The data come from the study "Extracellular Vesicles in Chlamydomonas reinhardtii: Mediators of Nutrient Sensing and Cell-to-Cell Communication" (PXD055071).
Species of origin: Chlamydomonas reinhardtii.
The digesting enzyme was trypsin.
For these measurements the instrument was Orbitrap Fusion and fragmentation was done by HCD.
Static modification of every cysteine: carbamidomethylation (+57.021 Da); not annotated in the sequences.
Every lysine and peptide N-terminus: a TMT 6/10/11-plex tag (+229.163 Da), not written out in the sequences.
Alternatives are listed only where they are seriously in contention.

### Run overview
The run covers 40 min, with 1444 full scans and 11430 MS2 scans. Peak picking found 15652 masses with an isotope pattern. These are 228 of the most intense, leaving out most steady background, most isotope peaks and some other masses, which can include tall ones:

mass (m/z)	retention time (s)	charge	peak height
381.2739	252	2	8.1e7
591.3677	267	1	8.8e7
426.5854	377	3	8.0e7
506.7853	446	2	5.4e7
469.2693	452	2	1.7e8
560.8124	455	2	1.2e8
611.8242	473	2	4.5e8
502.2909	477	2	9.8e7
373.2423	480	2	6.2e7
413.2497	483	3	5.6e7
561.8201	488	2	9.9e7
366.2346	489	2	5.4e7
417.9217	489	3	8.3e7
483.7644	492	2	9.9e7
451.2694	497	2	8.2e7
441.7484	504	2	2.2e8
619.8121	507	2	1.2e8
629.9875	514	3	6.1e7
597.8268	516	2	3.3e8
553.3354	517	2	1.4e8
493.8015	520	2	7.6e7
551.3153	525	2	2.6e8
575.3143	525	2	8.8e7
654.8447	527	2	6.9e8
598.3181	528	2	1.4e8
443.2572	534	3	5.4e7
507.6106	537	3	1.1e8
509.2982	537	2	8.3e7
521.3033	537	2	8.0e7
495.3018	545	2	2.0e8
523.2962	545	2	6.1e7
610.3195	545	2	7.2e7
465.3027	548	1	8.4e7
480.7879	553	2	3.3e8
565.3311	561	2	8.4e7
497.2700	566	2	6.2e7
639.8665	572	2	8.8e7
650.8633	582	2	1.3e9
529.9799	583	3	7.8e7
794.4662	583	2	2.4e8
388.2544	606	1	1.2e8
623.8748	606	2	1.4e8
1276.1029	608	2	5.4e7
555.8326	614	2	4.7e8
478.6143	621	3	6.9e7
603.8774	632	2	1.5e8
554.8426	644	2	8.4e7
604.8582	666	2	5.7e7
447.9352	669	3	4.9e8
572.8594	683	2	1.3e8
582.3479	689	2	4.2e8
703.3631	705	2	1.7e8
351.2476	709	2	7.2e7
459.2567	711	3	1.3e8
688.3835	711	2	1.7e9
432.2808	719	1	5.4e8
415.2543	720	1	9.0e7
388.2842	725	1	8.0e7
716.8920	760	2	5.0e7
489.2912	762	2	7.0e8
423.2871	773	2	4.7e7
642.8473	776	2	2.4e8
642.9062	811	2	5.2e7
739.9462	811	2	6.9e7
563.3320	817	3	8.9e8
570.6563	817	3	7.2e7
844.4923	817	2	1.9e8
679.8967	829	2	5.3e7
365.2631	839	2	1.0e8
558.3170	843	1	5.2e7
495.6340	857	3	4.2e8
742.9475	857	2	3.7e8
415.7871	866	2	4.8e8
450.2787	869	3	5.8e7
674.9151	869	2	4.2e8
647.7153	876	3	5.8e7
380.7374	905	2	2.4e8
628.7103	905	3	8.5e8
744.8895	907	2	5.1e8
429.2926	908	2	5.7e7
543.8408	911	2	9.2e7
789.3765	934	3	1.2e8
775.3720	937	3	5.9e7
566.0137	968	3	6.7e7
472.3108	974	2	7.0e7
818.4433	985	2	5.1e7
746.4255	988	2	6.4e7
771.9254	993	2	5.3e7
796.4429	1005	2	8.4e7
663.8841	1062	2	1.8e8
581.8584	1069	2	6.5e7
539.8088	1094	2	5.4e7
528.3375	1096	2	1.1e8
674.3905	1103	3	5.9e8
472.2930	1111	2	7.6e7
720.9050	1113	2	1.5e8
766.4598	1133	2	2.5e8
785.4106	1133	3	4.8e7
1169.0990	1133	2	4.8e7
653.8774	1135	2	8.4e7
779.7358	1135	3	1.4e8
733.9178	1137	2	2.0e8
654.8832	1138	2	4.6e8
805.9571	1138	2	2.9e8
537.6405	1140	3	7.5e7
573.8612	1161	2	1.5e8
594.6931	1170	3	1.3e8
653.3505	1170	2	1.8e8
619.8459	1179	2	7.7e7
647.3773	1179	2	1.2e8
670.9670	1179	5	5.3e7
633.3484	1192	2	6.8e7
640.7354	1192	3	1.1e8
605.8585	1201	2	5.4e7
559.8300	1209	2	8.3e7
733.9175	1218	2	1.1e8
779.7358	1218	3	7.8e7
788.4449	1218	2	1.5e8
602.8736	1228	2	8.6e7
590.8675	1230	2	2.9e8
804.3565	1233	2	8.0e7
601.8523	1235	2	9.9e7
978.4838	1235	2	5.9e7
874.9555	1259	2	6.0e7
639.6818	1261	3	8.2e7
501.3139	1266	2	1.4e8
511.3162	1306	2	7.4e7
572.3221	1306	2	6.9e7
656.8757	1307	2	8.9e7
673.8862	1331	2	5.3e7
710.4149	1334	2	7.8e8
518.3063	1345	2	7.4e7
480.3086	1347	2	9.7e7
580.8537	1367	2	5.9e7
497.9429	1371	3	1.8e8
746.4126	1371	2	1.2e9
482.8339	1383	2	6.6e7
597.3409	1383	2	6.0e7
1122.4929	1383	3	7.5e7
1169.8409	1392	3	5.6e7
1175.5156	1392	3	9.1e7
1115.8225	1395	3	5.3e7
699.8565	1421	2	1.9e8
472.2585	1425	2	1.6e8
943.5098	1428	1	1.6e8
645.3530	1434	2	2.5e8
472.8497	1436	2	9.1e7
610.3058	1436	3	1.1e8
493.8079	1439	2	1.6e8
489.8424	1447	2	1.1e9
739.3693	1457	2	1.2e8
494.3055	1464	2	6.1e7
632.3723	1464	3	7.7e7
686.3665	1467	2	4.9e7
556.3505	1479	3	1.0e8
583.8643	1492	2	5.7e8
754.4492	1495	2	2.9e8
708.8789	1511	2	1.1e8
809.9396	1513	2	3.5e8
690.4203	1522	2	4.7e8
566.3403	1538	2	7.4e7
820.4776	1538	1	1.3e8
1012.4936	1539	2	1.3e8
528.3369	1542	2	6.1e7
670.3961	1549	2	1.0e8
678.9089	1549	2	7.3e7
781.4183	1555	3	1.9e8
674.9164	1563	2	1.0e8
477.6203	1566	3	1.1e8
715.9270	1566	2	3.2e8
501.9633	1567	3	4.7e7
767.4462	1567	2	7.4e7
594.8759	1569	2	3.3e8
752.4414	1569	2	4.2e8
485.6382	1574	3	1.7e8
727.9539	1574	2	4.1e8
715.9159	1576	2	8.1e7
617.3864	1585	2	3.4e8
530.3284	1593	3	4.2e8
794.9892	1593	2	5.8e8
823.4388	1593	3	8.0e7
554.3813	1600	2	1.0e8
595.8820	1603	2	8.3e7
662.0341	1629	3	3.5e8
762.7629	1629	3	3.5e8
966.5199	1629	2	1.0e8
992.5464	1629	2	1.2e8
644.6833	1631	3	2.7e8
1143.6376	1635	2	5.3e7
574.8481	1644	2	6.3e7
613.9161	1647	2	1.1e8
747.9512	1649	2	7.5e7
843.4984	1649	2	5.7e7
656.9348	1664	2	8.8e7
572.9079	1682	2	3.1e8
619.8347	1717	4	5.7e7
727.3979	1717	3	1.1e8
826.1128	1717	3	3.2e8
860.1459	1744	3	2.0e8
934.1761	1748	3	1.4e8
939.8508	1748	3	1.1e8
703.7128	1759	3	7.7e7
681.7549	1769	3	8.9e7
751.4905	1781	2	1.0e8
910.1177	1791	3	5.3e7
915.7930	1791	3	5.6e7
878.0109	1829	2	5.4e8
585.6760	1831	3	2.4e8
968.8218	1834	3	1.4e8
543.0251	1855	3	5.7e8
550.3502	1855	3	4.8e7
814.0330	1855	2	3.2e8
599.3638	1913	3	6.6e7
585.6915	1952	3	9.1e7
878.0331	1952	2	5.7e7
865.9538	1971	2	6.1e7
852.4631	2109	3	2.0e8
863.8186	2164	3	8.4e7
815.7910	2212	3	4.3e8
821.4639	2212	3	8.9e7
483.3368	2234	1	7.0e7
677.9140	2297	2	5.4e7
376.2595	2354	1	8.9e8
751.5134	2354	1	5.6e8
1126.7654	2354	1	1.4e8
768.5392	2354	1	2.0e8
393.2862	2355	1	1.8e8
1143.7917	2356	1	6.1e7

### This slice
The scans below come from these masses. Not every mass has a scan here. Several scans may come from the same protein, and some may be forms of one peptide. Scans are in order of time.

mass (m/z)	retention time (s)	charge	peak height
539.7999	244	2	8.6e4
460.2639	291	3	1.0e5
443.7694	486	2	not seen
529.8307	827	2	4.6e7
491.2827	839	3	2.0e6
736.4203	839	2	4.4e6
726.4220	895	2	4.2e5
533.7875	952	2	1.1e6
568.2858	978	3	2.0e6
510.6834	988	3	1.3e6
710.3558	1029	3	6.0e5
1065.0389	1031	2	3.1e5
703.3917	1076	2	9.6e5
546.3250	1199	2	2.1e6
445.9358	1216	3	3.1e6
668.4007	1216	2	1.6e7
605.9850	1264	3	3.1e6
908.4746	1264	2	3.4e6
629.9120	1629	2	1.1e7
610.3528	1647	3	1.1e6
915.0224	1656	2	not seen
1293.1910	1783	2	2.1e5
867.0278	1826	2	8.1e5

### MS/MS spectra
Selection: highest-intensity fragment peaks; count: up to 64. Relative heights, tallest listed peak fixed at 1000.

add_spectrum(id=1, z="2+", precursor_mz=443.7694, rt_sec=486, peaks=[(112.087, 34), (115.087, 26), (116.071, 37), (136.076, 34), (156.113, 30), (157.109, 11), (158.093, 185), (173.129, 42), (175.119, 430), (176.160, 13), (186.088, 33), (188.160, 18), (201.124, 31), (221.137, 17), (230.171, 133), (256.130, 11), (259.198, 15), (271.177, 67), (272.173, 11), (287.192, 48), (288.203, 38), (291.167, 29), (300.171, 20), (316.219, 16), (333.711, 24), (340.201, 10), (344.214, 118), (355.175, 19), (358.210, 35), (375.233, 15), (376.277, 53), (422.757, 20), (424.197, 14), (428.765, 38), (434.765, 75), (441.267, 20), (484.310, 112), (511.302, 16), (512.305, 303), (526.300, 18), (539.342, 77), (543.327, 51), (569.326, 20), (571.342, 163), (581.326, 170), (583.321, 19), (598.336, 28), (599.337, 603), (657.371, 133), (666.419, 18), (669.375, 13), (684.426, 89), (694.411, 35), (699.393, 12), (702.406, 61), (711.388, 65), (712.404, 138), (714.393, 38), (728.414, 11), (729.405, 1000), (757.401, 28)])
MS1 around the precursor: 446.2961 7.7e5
Assignments: 112.087 (immonium R-NH3), 157.109 (y1-H2O), 158.093 (y1-NH3), 173.129 (int. SL-CO), 175.119 (y1), 201.124 (int. SL), 230.171 (tag ion), 256.130 (int. PAS), 259.198 (a1), 271.177 (y2-NH3), 287.192 (b1), 288.203 (y2), 316.219 (a2), 344.214 (b2), 358.210 (y3-NH3), 375.233 (y3), 434.765 (precursor-H2O++), 441.267 (b3), 484.310 (a4), 512.305 (b4), 526.300 (y5-NH3), 543.327 (y5), 571.342 (a5), 581.326 (b5-H2O), 583.321 (y6-NH3), 599.337 (b5), 694.411 (b6-H2O)
Interpretation: GGPASLR
Certainty: probable
Other possibilities: none close

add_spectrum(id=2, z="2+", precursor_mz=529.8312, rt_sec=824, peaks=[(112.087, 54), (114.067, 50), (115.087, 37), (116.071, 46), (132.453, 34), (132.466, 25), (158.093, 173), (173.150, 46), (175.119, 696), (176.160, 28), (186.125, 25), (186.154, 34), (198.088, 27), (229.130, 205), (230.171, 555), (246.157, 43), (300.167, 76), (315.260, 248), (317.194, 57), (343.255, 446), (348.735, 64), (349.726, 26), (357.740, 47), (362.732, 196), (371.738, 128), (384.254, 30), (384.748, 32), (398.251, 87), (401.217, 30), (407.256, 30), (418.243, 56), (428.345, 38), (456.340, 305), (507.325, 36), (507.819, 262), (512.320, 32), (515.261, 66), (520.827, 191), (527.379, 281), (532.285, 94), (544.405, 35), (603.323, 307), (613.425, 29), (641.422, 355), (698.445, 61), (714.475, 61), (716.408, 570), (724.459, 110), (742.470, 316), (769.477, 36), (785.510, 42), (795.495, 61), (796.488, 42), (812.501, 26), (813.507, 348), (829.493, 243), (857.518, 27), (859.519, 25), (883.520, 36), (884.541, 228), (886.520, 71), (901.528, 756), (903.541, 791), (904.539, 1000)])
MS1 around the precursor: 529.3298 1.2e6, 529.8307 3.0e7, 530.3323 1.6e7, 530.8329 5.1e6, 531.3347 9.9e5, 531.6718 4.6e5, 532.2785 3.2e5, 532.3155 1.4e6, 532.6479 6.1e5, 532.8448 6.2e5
Assignments: 112.087 (immonium R-NH3), 158.093 (y1-NH3), 175.119 (y1), 229.130 (y2-NH3), 230.171 (tag ion), 246.157 (y2), 300.167 (y3-NH3), 315.260 (a1), 317.194 (y3), 343.255 (b1), 401.217 (y4-NH3), 418.243 (y4), 428.345 (a2), 456.340 (b2), 515.261 (y5-NH3), 520.827 (precursor-H2O++), 527.379 (b3), 532.285 (y5), 603.323 (y6), 613.425 (a4), 641.422 (b4), 714.475 (a5), 716.408 (y7), 724.459 (b5-H2O), 742.470 (b5), 785.510 (a6), 795.495 (b6-H2O), 813.507 (b6), 884.541 (b7)
Interpretation: LLANTAAR
Certainty: secure
Other possibilities: none close

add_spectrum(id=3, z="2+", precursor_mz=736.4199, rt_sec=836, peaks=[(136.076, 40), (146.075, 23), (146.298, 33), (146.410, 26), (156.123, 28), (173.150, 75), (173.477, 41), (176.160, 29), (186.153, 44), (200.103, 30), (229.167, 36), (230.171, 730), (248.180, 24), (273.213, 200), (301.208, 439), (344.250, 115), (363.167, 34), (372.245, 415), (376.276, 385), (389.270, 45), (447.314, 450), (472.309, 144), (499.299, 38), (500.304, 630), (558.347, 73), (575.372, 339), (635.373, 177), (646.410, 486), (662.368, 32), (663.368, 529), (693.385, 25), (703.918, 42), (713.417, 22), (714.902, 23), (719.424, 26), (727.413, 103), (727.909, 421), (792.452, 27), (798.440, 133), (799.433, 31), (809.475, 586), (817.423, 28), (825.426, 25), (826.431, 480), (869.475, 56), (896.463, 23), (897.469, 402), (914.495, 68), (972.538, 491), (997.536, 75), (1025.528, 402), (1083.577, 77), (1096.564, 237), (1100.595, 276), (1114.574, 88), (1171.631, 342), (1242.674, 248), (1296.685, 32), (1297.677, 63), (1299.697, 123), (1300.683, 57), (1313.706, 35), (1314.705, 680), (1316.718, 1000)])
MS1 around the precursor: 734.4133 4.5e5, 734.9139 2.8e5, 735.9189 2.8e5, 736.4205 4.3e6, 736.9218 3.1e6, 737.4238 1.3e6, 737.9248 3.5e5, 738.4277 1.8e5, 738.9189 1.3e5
Assignments: 136.076 (immonium Y), 200.103 (int. AQ), 230.171 (tag ion), 273.213 (a1), 301.208 (b1), 344.250 (a2), 363.167 (int. AQY), 372.245 (b2), 376.276 (y1), 447.314 (y2), 472.309 (a3), 500.304 (b3), 558.347 (y3-NH3), 575.372 (y3), 635.373 (a4), 646.410 (y4), 663.368 (b4), 727.413 (precursor-H2O++), 727.909 (precursor-NH3++), 792.452 (y5-NH3), 798.440 (a5), 809.475 (y5), 826.431 (b5), 869.475 (a6), 897.469 (b6), 972.538 (y6), 997.536 (a7), 1025.528 (b7), 1083.577 (y7-NH3), 1096.564 (b8), 1100.595 (y7), 1171.631 (y8)
Interpretation: AAQYYAQAK
Certainty: secure
Other possibilities: none close

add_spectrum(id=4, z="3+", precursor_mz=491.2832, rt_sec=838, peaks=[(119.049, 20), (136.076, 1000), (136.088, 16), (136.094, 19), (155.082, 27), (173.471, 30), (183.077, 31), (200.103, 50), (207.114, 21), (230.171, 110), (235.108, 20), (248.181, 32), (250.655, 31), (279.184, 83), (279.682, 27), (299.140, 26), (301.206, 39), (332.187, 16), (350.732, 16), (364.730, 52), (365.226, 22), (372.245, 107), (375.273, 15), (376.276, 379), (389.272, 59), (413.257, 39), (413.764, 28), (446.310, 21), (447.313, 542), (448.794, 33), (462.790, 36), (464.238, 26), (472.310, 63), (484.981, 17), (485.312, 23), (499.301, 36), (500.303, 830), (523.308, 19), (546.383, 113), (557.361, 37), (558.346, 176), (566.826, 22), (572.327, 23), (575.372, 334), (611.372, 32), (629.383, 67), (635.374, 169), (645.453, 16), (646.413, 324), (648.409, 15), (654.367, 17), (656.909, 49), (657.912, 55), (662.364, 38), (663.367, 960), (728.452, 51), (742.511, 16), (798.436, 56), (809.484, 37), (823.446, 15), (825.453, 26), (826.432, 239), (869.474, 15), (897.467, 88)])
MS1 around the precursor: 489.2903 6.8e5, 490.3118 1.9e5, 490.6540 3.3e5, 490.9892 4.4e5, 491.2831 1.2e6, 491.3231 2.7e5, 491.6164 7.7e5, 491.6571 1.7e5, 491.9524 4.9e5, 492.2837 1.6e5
Same neutral mass as scan 3, in a different charge state and at about the same time. Shared peaks include that scan's b3, b4, b5, b6, y1, y2, y3 and y4.
Assignments: 136.076 (immonium Y), 200.103 (int. AQ), 207.114 (int. YA-CO), 230.171 (tag ion), 235.108 (int. YA), 301.206 (b1), 372.245 (b2), 376.276 (y1), 447.313 (y2), 472.310 (a3), 500.303 (b3), 557.361 (y3-H2O), 558.346 (y3-NH3), 575.372 (y3), 629.383 (y4-NH3), 635.374 (a4), 646.413 (y4), 663.367 (b4), 798.436 (a5), 826.432 (b5), 869.474 (a6), 897.467 (b6)
Interpretation: AAQYYAQAK
Certainty: secure
Other possibilities: none close

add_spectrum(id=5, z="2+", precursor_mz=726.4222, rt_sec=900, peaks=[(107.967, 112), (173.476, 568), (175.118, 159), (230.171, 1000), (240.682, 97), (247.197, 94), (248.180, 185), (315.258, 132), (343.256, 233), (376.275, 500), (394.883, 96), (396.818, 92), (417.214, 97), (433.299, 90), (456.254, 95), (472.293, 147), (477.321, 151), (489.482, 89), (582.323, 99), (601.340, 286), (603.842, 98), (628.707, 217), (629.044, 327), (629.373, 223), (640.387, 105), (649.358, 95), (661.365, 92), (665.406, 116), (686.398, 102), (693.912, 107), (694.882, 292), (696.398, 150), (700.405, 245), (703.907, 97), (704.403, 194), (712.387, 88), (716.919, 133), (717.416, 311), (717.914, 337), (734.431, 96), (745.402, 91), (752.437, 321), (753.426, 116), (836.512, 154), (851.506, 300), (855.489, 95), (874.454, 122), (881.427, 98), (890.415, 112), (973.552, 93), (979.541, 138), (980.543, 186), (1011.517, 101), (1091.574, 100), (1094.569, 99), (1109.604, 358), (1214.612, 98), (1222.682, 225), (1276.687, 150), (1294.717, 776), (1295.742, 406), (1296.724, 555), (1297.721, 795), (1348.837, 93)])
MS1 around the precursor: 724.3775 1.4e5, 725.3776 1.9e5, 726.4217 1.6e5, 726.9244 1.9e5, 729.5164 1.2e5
Assignments: 230.171 (tag ion), 315.258 (a1), 343.256 (b1), 376.275 (y1), 472.293 (b2), 477.321 (y2), 601.340 (b3), 665.406 (y4), 700.405 (b4), 717.416 (precursor-H2O++), 717.914 (precursor-NH3++), 734.431 (y5-H2O), 752.437 (y5), 851.506 (y6), 980.543 (y7), 1091.574 (y8-H2O), 1109.604 (y8)
Interpretation: IEEVSSTTK
Certainty: secure
Other possibilities: none close

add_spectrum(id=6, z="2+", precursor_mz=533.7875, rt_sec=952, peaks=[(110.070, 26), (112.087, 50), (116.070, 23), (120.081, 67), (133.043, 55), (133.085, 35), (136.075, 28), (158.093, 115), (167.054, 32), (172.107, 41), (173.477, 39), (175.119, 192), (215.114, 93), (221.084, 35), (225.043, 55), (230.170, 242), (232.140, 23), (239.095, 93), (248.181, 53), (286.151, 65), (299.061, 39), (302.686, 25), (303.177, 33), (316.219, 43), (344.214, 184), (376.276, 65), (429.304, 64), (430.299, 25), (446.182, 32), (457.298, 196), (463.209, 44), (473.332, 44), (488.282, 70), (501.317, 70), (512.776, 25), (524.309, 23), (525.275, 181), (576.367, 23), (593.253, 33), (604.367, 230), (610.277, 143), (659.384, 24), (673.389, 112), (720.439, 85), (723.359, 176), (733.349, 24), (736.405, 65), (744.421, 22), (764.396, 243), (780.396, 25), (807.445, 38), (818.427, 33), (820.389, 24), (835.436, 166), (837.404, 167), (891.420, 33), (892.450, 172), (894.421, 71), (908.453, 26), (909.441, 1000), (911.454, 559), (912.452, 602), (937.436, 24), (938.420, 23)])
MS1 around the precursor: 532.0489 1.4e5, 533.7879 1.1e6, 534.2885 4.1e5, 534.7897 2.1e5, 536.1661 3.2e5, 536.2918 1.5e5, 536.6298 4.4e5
Assignments: 112.087 (immonium R-NH3), 120.081 (immonium F), 133.043 (immonium C(cam)), 158.093 (y1-NH3), 175.119 (y1), 215.114 (y2-NH3), 230.170 (tag ion), 232.140 (y2), 286.151 (y3-NH3), 303.177 (y3), 316.219 (a1), 344.214 (b1), 429.304 (a2), 446.182 (y4-NH3), 457.298 (b2), 463.209 (y4), 525.275 (precursor-NH3++), 576.367 (a3), 593.253 (y5-NH3), 604.367 (b3), 610.277 (y5), 723.359 (y6), 736.405 (a4), 764.396 (b4), 835.436 (b5), 892.450 (b6)
Interpretation: NIFCAGR
Certainty: secure
Other possibilities: none close

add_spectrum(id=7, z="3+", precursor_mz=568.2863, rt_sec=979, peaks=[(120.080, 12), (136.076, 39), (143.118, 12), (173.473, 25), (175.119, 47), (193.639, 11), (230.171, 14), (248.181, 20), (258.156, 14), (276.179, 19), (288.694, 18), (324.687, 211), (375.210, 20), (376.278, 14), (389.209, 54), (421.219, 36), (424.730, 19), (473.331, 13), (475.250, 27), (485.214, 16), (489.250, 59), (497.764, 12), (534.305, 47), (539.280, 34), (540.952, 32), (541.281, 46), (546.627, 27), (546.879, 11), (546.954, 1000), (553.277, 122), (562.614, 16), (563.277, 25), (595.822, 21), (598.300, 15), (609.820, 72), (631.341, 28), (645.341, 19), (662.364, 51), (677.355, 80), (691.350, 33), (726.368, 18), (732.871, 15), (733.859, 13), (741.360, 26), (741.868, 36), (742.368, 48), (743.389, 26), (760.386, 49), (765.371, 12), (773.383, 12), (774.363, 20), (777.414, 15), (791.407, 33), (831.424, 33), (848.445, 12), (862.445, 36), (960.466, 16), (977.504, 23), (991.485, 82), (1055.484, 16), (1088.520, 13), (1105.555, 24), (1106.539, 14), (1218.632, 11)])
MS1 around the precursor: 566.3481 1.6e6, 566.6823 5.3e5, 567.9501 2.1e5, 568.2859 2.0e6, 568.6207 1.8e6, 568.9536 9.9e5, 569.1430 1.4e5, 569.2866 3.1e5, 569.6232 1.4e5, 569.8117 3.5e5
Assignments: 120.080 (immonium F), 136.076 (immonium Y), 175.119 (y1), 193.639 (b1++), 230.171 (tag ion), 258.156 (y2-CH4SO), 324.687 (b3++), 389.209 (b4++), 421.219 (y3-CH4SO), 424.730 (b5++), 485.214 (y3), 489.250 (b6++), 534.305 (y4-CH4SO), 546.954 (precursor-CH4SO+++), 553.277 (b7++), 562.614 (precursor-NH3+++), 598.300 (y4), 609.820 (b8++), 631.341 (b3-NH3), 662.364 (y5-CH4SO), 691.350 (b9++), 726.368 (y5), 760.386 (b4-NH3), 777.414 (b4), 791.407 (y6-CH4SO), 831.424 (b5-NH3), 848.445 (b5), 862.445 (y7-CH4SO), 960.466 (b6-NH3), 977.504 (b6), 991.485 (y8-CH4SO), 1055.484 (y8), 1088.520 (b7-NH3), 1105.555 (b7), 1218.632 (b8)
Interpretation: RFDEAEQLYM(+15.99)R
Certainty: secure
Other possibilities: none close

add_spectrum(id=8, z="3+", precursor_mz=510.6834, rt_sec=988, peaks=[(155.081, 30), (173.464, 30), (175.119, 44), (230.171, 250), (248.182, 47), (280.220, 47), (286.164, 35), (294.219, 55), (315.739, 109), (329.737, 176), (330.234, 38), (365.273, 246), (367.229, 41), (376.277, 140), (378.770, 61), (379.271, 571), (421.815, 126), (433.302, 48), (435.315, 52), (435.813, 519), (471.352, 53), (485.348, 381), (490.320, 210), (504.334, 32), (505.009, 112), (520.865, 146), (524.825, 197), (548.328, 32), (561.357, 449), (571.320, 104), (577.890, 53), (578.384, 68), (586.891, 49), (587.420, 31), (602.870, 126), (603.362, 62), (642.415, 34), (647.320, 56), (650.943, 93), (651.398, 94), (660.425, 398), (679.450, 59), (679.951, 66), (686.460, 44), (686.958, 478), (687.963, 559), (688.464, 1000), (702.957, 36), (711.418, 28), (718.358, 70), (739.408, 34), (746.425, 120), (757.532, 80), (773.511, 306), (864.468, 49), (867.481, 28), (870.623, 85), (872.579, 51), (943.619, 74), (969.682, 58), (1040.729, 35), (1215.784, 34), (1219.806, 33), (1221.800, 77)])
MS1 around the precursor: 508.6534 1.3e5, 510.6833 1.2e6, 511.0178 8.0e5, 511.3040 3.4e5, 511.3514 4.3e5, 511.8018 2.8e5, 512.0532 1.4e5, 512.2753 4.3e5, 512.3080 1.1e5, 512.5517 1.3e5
Assignments: 230.171 (tag ion), 294.219 (b1++), 329.737 (b2++), 376.277 (y1), 379.271 (b3++), 435.813 (b4++), 485.348 (b5++), 490.320 (y2), 505.009 (precursor-NH3+++), 520.865 (b6++), 561.357 (y3), 577.890 (b7++), 642.415 (y4-H2O), 660.425 (y4), 757.532 (b3), 773.511 (y5), 870.623 (b4), 872.579 (y6), 943.619 (y7), 969.682 (b5), 1040.729 (b6)
Interpretation: KAVIVANK
Certainty: secure
Other possibilities: none close

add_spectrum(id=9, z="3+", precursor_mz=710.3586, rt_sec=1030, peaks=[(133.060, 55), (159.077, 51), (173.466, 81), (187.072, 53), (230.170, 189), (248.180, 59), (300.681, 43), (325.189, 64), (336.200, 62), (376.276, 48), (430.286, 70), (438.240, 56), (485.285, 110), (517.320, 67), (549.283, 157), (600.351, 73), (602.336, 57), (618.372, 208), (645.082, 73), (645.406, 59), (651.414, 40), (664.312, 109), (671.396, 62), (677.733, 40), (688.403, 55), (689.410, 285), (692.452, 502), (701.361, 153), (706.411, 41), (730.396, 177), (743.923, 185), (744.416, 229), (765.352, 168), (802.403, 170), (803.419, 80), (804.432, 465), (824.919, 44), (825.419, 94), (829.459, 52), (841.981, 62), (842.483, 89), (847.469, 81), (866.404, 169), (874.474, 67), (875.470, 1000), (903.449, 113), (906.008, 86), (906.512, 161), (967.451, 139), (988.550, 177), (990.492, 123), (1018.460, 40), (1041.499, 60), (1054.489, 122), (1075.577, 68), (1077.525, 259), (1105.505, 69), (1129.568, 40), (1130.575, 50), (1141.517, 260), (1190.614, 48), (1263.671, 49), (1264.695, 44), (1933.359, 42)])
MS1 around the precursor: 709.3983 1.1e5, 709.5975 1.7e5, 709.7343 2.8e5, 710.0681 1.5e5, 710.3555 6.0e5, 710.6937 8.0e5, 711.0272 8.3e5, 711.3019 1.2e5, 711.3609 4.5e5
Assignments: 159.077 (int. AN(+0.98)-CO), 187.072 (int. AN(+0.98)), 230.170 (tag ion), 430.286 (b2), 485.285 (y5-CH4SO), 517.320 (b3), 549.283 (y5), 600.351 (b4-H2O), 618.372 (b4), 664.312 (y6), 671.396 (b5-H2O), 689.410 (b5), 701.361 (y7-CH4SO), 765.352 (y7), 802.403 (y8-CH4SO), 804.432 (b6), 847.469 (a7), 866.404 (y8), 875.470 (b7), 903.449 (y9-CH4SO), 967.451 (y9), 988.550 (b8), 990.492 (y10-CH4SO), 1054.489 (y10), 1075.577 (b9), 1077.525 (y11-CH4SO), 1141.517 (y11), 1263.671 (b11)
Interpretation: SLSTAN(+0.98)AISSTTTDGGLM(+15.99)R
Certainty: secure
Other possibilities: none close

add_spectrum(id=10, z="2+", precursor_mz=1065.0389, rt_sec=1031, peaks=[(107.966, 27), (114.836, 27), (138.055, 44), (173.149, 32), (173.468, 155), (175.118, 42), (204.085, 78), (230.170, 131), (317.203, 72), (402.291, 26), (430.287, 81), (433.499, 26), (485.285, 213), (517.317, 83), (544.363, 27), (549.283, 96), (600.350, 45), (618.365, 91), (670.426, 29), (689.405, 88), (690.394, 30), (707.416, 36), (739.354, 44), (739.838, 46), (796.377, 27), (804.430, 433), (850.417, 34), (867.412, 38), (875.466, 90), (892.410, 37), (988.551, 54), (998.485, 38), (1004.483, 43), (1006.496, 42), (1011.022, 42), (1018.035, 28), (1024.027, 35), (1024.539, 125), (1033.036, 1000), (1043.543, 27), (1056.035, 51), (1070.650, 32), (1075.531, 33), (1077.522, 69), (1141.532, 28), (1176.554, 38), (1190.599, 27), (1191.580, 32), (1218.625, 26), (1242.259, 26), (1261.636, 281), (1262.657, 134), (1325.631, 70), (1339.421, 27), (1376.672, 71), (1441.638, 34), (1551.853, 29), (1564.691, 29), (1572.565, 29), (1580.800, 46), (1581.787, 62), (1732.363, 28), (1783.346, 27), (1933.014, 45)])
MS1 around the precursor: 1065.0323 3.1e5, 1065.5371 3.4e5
Same neutral mass as scan 9, in a different charge state and at about the same time. Recurring here: that scan's b2, b3, b4, b5, b6, b7, b8 and y5.
Assignments: 175.118 (y1), 230.170 (tag ion), 317.203 (b1), 402.291 (a2), 430.287 (b2), 485.285 (y5-CH4SO), 517.317 (b3), 549.283 (y5), 600.350 (b4-H2O), 618.365 (b4), 689.405 (b5), 804.430 (b6), 875.466 (b7), 988.551 (b8), 1033.036 (precursor-CH4SO++), 1056.035 (precursor-H2O++), 1077.522 (y11-CH4SO), 1190.599 (y12-CH4SO), 1261.636 (y13-CH4SO), 1325.631 (y13), 1376.672 (y14-CH4SO), 1580.800 (b14)
Interpretation: SLSTAN(+0.98)AISSTTTDGGLM(+15.99)R
Certainty: secure
Other possibilities: none close

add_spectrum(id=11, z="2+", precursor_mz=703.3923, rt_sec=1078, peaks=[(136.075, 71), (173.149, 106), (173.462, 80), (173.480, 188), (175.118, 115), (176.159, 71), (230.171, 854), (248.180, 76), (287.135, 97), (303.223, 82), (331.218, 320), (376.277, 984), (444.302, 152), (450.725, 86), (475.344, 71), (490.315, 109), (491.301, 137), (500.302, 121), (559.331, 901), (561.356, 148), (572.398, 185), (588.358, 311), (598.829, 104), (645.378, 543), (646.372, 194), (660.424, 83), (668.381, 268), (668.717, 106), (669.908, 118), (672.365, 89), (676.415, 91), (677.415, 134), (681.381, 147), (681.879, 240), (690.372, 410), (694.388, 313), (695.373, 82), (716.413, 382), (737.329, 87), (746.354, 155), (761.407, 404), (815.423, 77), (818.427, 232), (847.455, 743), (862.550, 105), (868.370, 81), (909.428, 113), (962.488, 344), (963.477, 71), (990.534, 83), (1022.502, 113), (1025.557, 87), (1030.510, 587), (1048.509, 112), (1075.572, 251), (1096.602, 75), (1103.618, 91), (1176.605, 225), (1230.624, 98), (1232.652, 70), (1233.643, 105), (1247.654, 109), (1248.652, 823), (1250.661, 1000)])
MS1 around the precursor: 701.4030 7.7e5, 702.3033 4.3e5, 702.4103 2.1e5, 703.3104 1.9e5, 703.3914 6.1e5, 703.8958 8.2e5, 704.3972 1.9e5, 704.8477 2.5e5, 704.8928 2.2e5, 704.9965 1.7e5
Assignments: 230.171 (tag ion), 303.223 (a1), 331.218 (b1), 376.277 (y1), 444.302 (b2), 491.301 (y2), 559.331 (b3), 588.358 (y3), 645.378 (y4), 672.365 (b4-H2O), 690.372 (b4), 694.388 (precursor-H2O++), 716.413 (y5), 761.407 (b5), 818.427 (b6), 847.455 (y6), 962.488 (y7), 1030.510 (b8), 1075.572 (y8)
Interpretation: TLDMAGPDK
Certainty: secure
Other possibilities: none close

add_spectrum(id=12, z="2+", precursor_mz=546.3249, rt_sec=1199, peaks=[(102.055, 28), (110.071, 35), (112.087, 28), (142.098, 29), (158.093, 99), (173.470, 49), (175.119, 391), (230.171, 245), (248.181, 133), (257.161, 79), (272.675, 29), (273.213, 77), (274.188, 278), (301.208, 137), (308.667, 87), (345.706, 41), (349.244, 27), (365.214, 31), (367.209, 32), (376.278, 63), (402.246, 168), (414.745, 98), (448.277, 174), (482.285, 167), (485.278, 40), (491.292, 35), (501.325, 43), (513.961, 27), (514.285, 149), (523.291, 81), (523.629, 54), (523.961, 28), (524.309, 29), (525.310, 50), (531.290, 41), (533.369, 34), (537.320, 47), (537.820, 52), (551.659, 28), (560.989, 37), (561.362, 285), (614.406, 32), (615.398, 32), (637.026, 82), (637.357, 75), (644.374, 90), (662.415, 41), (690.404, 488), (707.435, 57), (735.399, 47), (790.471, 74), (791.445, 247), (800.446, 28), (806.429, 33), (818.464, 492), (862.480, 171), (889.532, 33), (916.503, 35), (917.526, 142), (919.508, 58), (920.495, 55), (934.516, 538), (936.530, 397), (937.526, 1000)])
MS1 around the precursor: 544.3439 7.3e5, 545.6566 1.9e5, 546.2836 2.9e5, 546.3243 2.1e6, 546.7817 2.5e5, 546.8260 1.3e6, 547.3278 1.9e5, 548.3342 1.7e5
Assignments: 102.055 (immonium E), 112.087 (immonium R-NH3), 158.093 (y1-NH3), 175.119 (y1), 230.171 (tag ion), 257.161 (y2-NH3), 273.213 (a1), 274.188 (y2), 301.208 (b1), 402.246 (y3), 448.277 (b2), 531.290 (y4), 533.369 (a3), 537.320 (precursor-H2O++), 537.820 (precursor-H2O++ isotope), 561.362 (b3), 644.374 (y5), 690.404 (b4), 790.471 (a5), 791.445 (y6), 800.446 (b5-H2O), 818.464 (b5), 889.532 (a6), 917.526 (b6)
Interpretation: AFLEQVR
Certainty: secure
Other possibilities: none close

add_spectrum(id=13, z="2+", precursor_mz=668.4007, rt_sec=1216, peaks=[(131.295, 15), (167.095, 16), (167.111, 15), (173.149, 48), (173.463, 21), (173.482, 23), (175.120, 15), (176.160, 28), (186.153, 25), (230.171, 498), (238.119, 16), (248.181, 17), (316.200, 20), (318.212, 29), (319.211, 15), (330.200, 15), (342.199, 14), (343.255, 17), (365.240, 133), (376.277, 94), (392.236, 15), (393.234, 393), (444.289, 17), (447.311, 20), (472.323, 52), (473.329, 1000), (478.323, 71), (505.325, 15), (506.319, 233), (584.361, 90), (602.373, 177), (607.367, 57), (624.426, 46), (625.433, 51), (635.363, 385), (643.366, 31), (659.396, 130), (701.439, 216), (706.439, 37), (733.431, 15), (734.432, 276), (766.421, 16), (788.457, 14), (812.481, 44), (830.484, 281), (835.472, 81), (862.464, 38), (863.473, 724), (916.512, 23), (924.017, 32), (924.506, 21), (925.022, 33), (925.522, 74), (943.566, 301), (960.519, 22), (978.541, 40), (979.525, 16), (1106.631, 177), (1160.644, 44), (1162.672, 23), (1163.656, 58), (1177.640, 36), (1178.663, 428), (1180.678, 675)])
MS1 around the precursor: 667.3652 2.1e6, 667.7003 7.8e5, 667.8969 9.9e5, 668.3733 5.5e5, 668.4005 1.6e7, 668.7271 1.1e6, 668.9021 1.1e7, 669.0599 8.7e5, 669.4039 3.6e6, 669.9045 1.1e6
Assignments: 230.171 (tag ion), 365.240 (a1), 376.277 (y1), 393.234 (b1), 473.329 (y2), 478.323 (a2), 506.319 (b2), 584.361 (y3-H2O), 602.373 (y3), 607.367 (a3), 635.363 (b3), 659.396 (precursor-H2O++), 701.439 (y4), 706.439 (a4), 734.432 (b4), 812.481 (y5-H2O), 830.484 (y5), 835.472 (a5), 863.473 (b5), 943.566 (y6), 960.519 (b6)
Interpretation: YIEVEPK
Certainty: secure
Other possibilities: none close

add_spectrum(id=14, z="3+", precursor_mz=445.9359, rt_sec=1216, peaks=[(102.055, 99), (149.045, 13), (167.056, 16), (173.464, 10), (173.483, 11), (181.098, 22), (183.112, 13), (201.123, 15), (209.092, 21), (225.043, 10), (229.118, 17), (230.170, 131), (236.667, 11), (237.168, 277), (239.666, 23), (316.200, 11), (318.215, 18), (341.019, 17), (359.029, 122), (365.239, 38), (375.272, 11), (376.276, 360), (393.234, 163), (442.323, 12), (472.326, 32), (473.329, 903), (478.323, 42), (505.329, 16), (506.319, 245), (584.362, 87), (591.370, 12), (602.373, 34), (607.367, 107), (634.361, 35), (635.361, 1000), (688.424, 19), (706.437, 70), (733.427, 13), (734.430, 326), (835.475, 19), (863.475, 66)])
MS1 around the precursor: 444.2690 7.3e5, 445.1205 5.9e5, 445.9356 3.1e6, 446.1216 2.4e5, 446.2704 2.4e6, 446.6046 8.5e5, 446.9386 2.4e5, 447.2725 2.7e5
Same neutral mass as scan 13, in a different charge state and at about the same time. Recurring here: that scan's b1, b2, b3, b4, b5, y1, y2 and y3.
Assignments: 102.055 (immonium E), 201.123 (int. EV-CO), 229.118 (int. EV), 230.170 (tag ion), 237.168 (y2++), 365.239 (a1), 376.276 (y1), 393.234 (b1), 473.329 (y2), 478.323 (a2), 506.319 (b2), 584.362 (y3-H2O), 602.373 (y3), 607.367 (a3), 635.361 (b3), 706.437 (a4), 734.430 (b4), 835.475 (a5), 863.475 (b5)
Interpretation: YIEVEPK
Certainty: secure
Other possibilities: none close

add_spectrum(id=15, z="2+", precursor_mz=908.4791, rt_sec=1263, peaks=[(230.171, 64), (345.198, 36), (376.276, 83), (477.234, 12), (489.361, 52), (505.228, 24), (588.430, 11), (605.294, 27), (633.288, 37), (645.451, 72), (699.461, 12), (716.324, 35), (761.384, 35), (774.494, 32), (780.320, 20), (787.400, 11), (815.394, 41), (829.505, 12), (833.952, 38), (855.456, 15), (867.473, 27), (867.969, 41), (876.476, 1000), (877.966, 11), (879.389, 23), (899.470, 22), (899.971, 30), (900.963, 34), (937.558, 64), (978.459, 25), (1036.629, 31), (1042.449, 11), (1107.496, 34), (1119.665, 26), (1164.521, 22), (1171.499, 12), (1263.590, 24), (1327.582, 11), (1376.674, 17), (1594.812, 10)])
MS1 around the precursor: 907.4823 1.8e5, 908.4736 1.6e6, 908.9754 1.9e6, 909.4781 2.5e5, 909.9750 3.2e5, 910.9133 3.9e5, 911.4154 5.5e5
Assignments: 230.171 (tag ion), 345.198 (b1), 376.276 (y1), 477.234 (a2), 489.361 (y2), 505.228 (b2), 588.430 (y3), 605.294 (a3), 633.288 (b3), 645.451 (y4), 716.324 (b4-CH4SO), 774.494 (y5), 780.320 (b4), 815.394 (b5-CH4SO), 876.476 (precursor-CH4SO++), 879.389 (b5), 899.470 (precursor-H2O++), 899.971 (precursor-H2O++ isotope), 937.558 (y6), 978.459 (b6-CH4SO), 1036.629 (y7), 1042.449 (b6), 1107.496 (b7-CH4SO), 1119.665 (y8-CH4SO), 1164.521 (b8-CH4SO), 1171.499 (b7), 1263.590 (b9-CH4SO), 1327.582 (b9), 1376.674 (b10-CH4SO)
Interpretation: DCQM(+15.99)VYEGVLK
Certainty: probable
Other possibilities: none close

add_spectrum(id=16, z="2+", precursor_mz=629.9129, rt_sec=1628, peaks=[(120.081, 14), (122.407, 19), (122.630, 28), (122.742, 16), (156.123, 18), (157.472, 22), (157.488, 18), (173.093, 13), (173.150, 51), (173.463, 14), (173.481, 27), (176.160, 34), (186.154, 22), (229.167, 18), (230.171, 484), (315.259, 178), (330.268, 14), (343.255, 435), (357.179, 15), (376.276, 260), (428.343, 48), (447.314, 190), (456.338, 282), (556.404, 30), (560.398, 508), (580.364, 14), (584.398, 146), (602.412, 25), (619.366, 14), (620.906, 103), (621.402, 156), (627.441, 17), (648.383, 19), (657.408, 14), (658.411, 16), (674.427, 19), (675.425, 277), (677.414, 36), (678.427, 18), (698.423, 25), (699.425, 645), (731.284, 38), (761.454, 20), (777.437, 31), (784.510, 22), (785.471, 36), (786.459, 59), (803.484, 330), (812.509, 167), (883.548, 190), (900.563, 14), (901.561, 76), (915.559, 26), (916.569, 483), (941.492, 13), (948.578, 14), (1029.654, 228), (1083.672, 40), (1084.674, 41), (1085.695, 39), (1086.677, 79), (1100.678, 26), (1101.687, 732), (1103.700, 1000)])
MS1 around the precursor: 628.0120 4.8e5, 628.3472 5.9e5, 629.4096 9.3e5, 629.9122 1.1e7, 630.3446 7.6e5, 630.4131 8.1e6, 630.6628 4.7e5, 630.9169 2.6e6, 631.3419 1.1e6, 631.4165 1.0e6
Assignments: 230.171 (tag ion), 315.259 (a1), 343.255 (b1), 357.179 (int. LQD), 376.276 (y1), 428.343 (a2), 447.314 (y2), 456.338 (b2), 556.404 (a3), 560.398 (y3), 584.398 (b3), 620.906 (precursor-H2O++), 621.402 (precursor-NH3++), 657.408 (y4-H2O), 675.425 (y4), 699.425 (b4), 784.510 (a5), 785.471 (y5-H2O), 786.459 (y5-NH3), 803.484 (y5), 812.509 (b5), 883.548 (b6), 916.569 (y6)
Interpretation: LLQDLAK
Certainty: secure
Other possibilities: none close

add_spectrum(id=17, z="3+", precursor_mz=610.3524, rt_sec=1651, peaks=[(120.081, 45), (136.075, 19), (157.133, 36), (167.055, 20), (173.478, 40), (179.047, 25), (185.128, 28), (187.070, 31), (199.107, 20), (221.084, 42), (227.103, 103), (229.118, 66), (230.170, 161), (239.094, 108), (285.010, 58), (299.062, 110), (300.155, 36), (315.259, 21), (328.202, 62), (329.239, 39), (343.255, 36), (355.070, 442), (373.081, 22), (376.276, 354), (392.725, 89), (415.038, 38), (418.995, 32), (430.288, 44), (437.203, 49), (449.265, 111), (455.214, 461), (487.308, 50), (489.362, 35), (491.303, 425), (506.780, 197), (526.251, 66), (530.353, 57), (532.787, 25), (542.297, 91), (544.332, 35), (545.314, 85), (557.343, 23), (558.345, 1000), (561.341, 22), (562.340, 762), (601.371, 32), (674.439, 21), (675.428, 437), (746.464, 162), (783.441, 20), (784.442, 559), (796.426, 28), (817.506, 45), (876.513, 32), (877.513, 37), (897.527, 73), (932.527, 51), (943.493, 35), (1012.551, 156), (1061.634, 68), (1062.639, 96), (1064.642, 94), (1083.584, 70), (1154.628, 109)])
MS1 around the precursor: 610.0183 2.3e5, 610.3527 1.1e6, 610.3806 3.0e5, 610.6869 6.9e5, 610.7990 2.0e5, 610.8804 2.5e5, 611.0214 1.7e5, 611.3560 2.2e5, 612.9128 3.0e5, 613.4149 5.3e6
Assignments: 157.133 (int. AL-CO), 185.128 (int. AL), 187.070 (int. DA), 199.107 (int. PE-CO), 227.103 (int. PE), 229.118 (int. LD), 230.170 (tag ion), 300.155 (int. LDA), 329.239 (b1), 376.276 (y1), 430.288 (b2), 455.214 (int. PELD), 487.308 (b3), 491.303 (y2), 526.251 (int. PELDA), 530.353 (a4), 544.332 (y3-H2O), 545.314 (y3-NH3), 558.345 (b4), 562.340 (y3), 675.428 (y4), 746.464 (y5), 784.442 (b6), 817.506 (y6), 897.527 (b7), 932.527 (y7), 1012.551 (b8), 1083.584 (b9), 1154.628 (b10)
Interpretation: VTGAPELDAALADK
Certainty: secure
Other possibilities: none close

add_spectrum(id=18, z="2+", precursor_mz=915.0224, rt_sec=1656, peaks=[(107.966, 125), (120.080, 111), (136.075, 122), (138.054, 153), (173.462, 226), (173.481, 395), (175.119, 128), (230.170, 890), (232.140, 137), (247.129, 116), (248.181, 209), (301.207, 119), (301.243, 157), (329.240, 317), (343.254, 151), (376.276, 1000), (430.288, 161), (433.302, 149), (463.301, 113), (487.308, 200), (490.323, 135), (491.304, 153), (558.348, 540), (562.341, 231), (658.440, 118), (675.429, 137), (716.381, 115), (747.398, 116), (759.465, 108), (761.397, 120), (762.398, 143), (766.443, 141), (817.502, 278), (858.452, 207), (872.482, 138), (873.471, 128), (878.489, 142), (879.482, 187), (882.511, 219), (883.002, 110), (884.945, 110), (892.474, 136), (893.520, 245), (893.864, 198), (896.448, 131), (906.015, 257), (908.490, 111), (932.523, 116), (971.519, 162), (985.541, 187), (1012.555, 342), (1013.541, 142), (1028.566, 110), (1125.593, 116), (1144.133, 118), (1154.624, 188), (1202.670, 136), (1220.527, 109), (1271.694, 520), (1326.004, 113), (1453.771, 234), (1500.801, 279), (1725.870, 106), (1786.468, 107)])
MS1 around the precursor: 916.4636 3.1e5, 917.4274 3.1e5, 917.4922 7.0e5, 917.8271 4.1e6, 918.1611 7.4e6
Same neutral mass as scan 17, at another charge and at about the same time. The peaks in common include scan 17's b8, b10, y1, y2, y3, y4, y6 and y7.
Assignments: 230.170 (tag ion), 301.243 (a1), 329.240 (b1), 376.276 (y1), 430.288 (b2), 487.308 (b3), 491.304 (y2), 558.348 (b4), 562.341 (y3), 675.429 (y4), 766.443 (b6-H2O), 817.502 (y6), 906.015 (precursor-H2O++), 932.523 (y7), 1012.555 (b8), 1028.566 (y8-NH3), 1154.624 (b10), 1271.694 (y10), 1453.771 (b13), 1500.801 (y13)
Interpretation: VTGAPELDAALADK
Certainty: secure
Other possibilities: none close

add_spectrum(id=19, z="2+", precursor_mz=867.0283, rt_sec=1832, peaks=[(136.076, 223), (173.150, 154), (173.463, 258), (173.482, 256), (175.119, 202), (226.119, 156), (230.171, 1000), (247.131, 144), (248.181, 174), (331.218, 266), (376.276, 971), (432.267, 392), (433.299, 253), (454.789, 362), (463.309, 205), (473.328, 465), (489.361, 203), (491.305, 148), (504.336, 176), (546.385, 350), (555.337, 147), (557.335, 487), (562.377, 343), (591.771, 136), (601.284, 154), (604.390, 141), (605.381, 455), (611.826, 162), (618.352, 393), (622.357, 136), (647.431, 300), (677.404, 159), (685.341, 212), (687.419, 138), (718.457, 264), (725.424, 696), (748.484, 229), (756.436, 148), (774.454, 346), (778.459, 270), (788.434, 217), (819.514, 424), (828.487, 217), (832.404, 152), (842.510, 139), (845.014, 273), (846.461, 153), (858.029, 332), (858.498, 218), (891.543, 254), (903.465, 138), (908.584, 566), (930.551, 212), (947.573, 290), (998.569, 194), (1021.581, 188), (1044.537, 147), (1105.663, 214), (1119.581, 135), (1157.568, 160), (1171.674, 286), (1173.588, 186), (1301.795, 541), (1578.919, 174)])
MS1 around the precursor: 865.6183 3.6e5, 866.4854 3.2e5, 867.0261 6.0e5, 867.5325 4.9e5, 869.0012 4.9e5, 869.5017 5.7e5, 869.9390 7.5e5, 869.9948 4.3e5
Assignments: 230.171 (tag ion), 331.218 (b1), 376.276 (y1), 432.267 (b2), 463.309 (y2), 562.377 (y3), 677.404 (y4), 778.459 (y5), 842.510 (b6), 858.029 (precursor-H2O++), 891.543 (y6), 1105.663 (y8), 1171.674 (b9), 1301.795 (y10)
Interpretation: TTPVTLLTDVSK
Certainty: secure
Other possibilities: none close

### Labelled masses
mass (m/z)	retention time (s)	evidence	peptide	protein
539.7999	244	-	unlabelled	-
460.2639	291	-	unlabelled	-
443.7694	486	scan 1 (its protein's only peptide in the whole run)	GGPASLR	Uncharacterized protein (A8J4I2) (rests on one peptide)
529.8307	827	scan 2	LLANTAAR	Uncharacterized protein (A0A2K3CV38)
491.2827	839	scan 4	AAQYYAQAK	Intraflagellar transport protein 121 (A8JFR3)
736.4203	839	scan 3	AAQYYAQAK	Intraflagellar transport protein 121 (A8JFR3)
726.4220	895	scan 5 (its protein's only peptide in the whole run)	IEEVSSTTK	RuvB-like helicase (A8J4W8) (rests on one peptide)
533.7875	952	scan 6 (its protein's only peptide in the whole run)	NIFCAGR	T-complex protein 1 subunit eta (A0A2K3E6E9) (rests on one peptide)
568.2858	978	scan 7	RFDEAEQLYM(+15.99)R	Intraflagellar transport protein 121 (A8JFR3)
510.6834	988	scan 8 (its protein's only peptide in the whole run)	KAVIVANK	60S ribosomal protein L27 (A8IQC1) (rests on one peptide)
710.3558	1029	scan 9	SLSTAN(+0.98)AISSTTTDGGLM(+15.99)R	Uncharacterized protein (A0A2K3CV38)
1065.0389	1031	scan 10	SLSTAN(+0.98)AISSTTTDGGLM(+15.99)R	Uncharacterized protein (A0A2K3CV38)
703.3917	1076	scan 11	TLDMAGPDK	Intraflagellar transport protein 121 (A8JFR3)
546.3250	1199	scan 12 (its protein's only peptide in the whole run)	AFLEQVR	Uncharacterized protein (A0A2K3DL15) (rests on one peptide)
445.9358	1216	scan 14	YIEVEPK	Intraflagellar transport protein 121 (A8JFR3)
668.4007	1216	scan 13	YIEVEPK	Intraflagellar transport protein 121 (A8JFR3)
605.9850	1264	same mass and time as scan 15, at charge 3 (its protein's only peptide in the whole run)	DCQM(+15.99)VYEGVLK	V-type proton ATPase subunit a (A8J1K0) (rests on one peptide)
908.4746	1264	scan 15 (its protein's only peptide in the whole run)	DCQM(+15.99)VYEGVLK	V-type proton ATPase subunit a (A8J1K0) (rests on one peptide)
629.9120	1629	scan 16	LLQDLAK	Intraflagellar transport protein 121 (A8JFR3)
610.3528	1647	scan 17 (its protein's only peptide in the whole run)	VTGAPELDAALADK	NADH:ubiquinone reductase (non-electrogenic) (A0A2K3CNE3) (rests on one peptide)
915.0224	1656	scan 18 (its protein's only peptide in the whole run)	VTGAPELDAALADK	NADH:ubiquinone reductase (non-electrogenic) (A0A2K3CNE3) (rests on one peptide)
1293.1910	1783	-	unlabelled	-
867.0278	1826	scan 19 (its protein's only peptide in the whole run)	TTPVTLLTDVSK	Uncharacterized protein (A0A2K3DRC9) (rests on one peptide)

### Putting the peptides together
- Scans 2, 9 and 10: 2 peptides of Uncharacterized protein (CHLRE_16g680250v5, A0A2K3CV38). These scans cover residues 79-86 and 213-231 of its 391 residues.
- Scans 3, 4, 7, 11, 13, 14 and 16: 5 peptides of Intraflagellar transport protein 121 (CHLRE_11g475000v5, A8JFR3). These scans cover residues 418-424, 744-754, 808-816, 938-944 and 974-982 of its 1224 residues.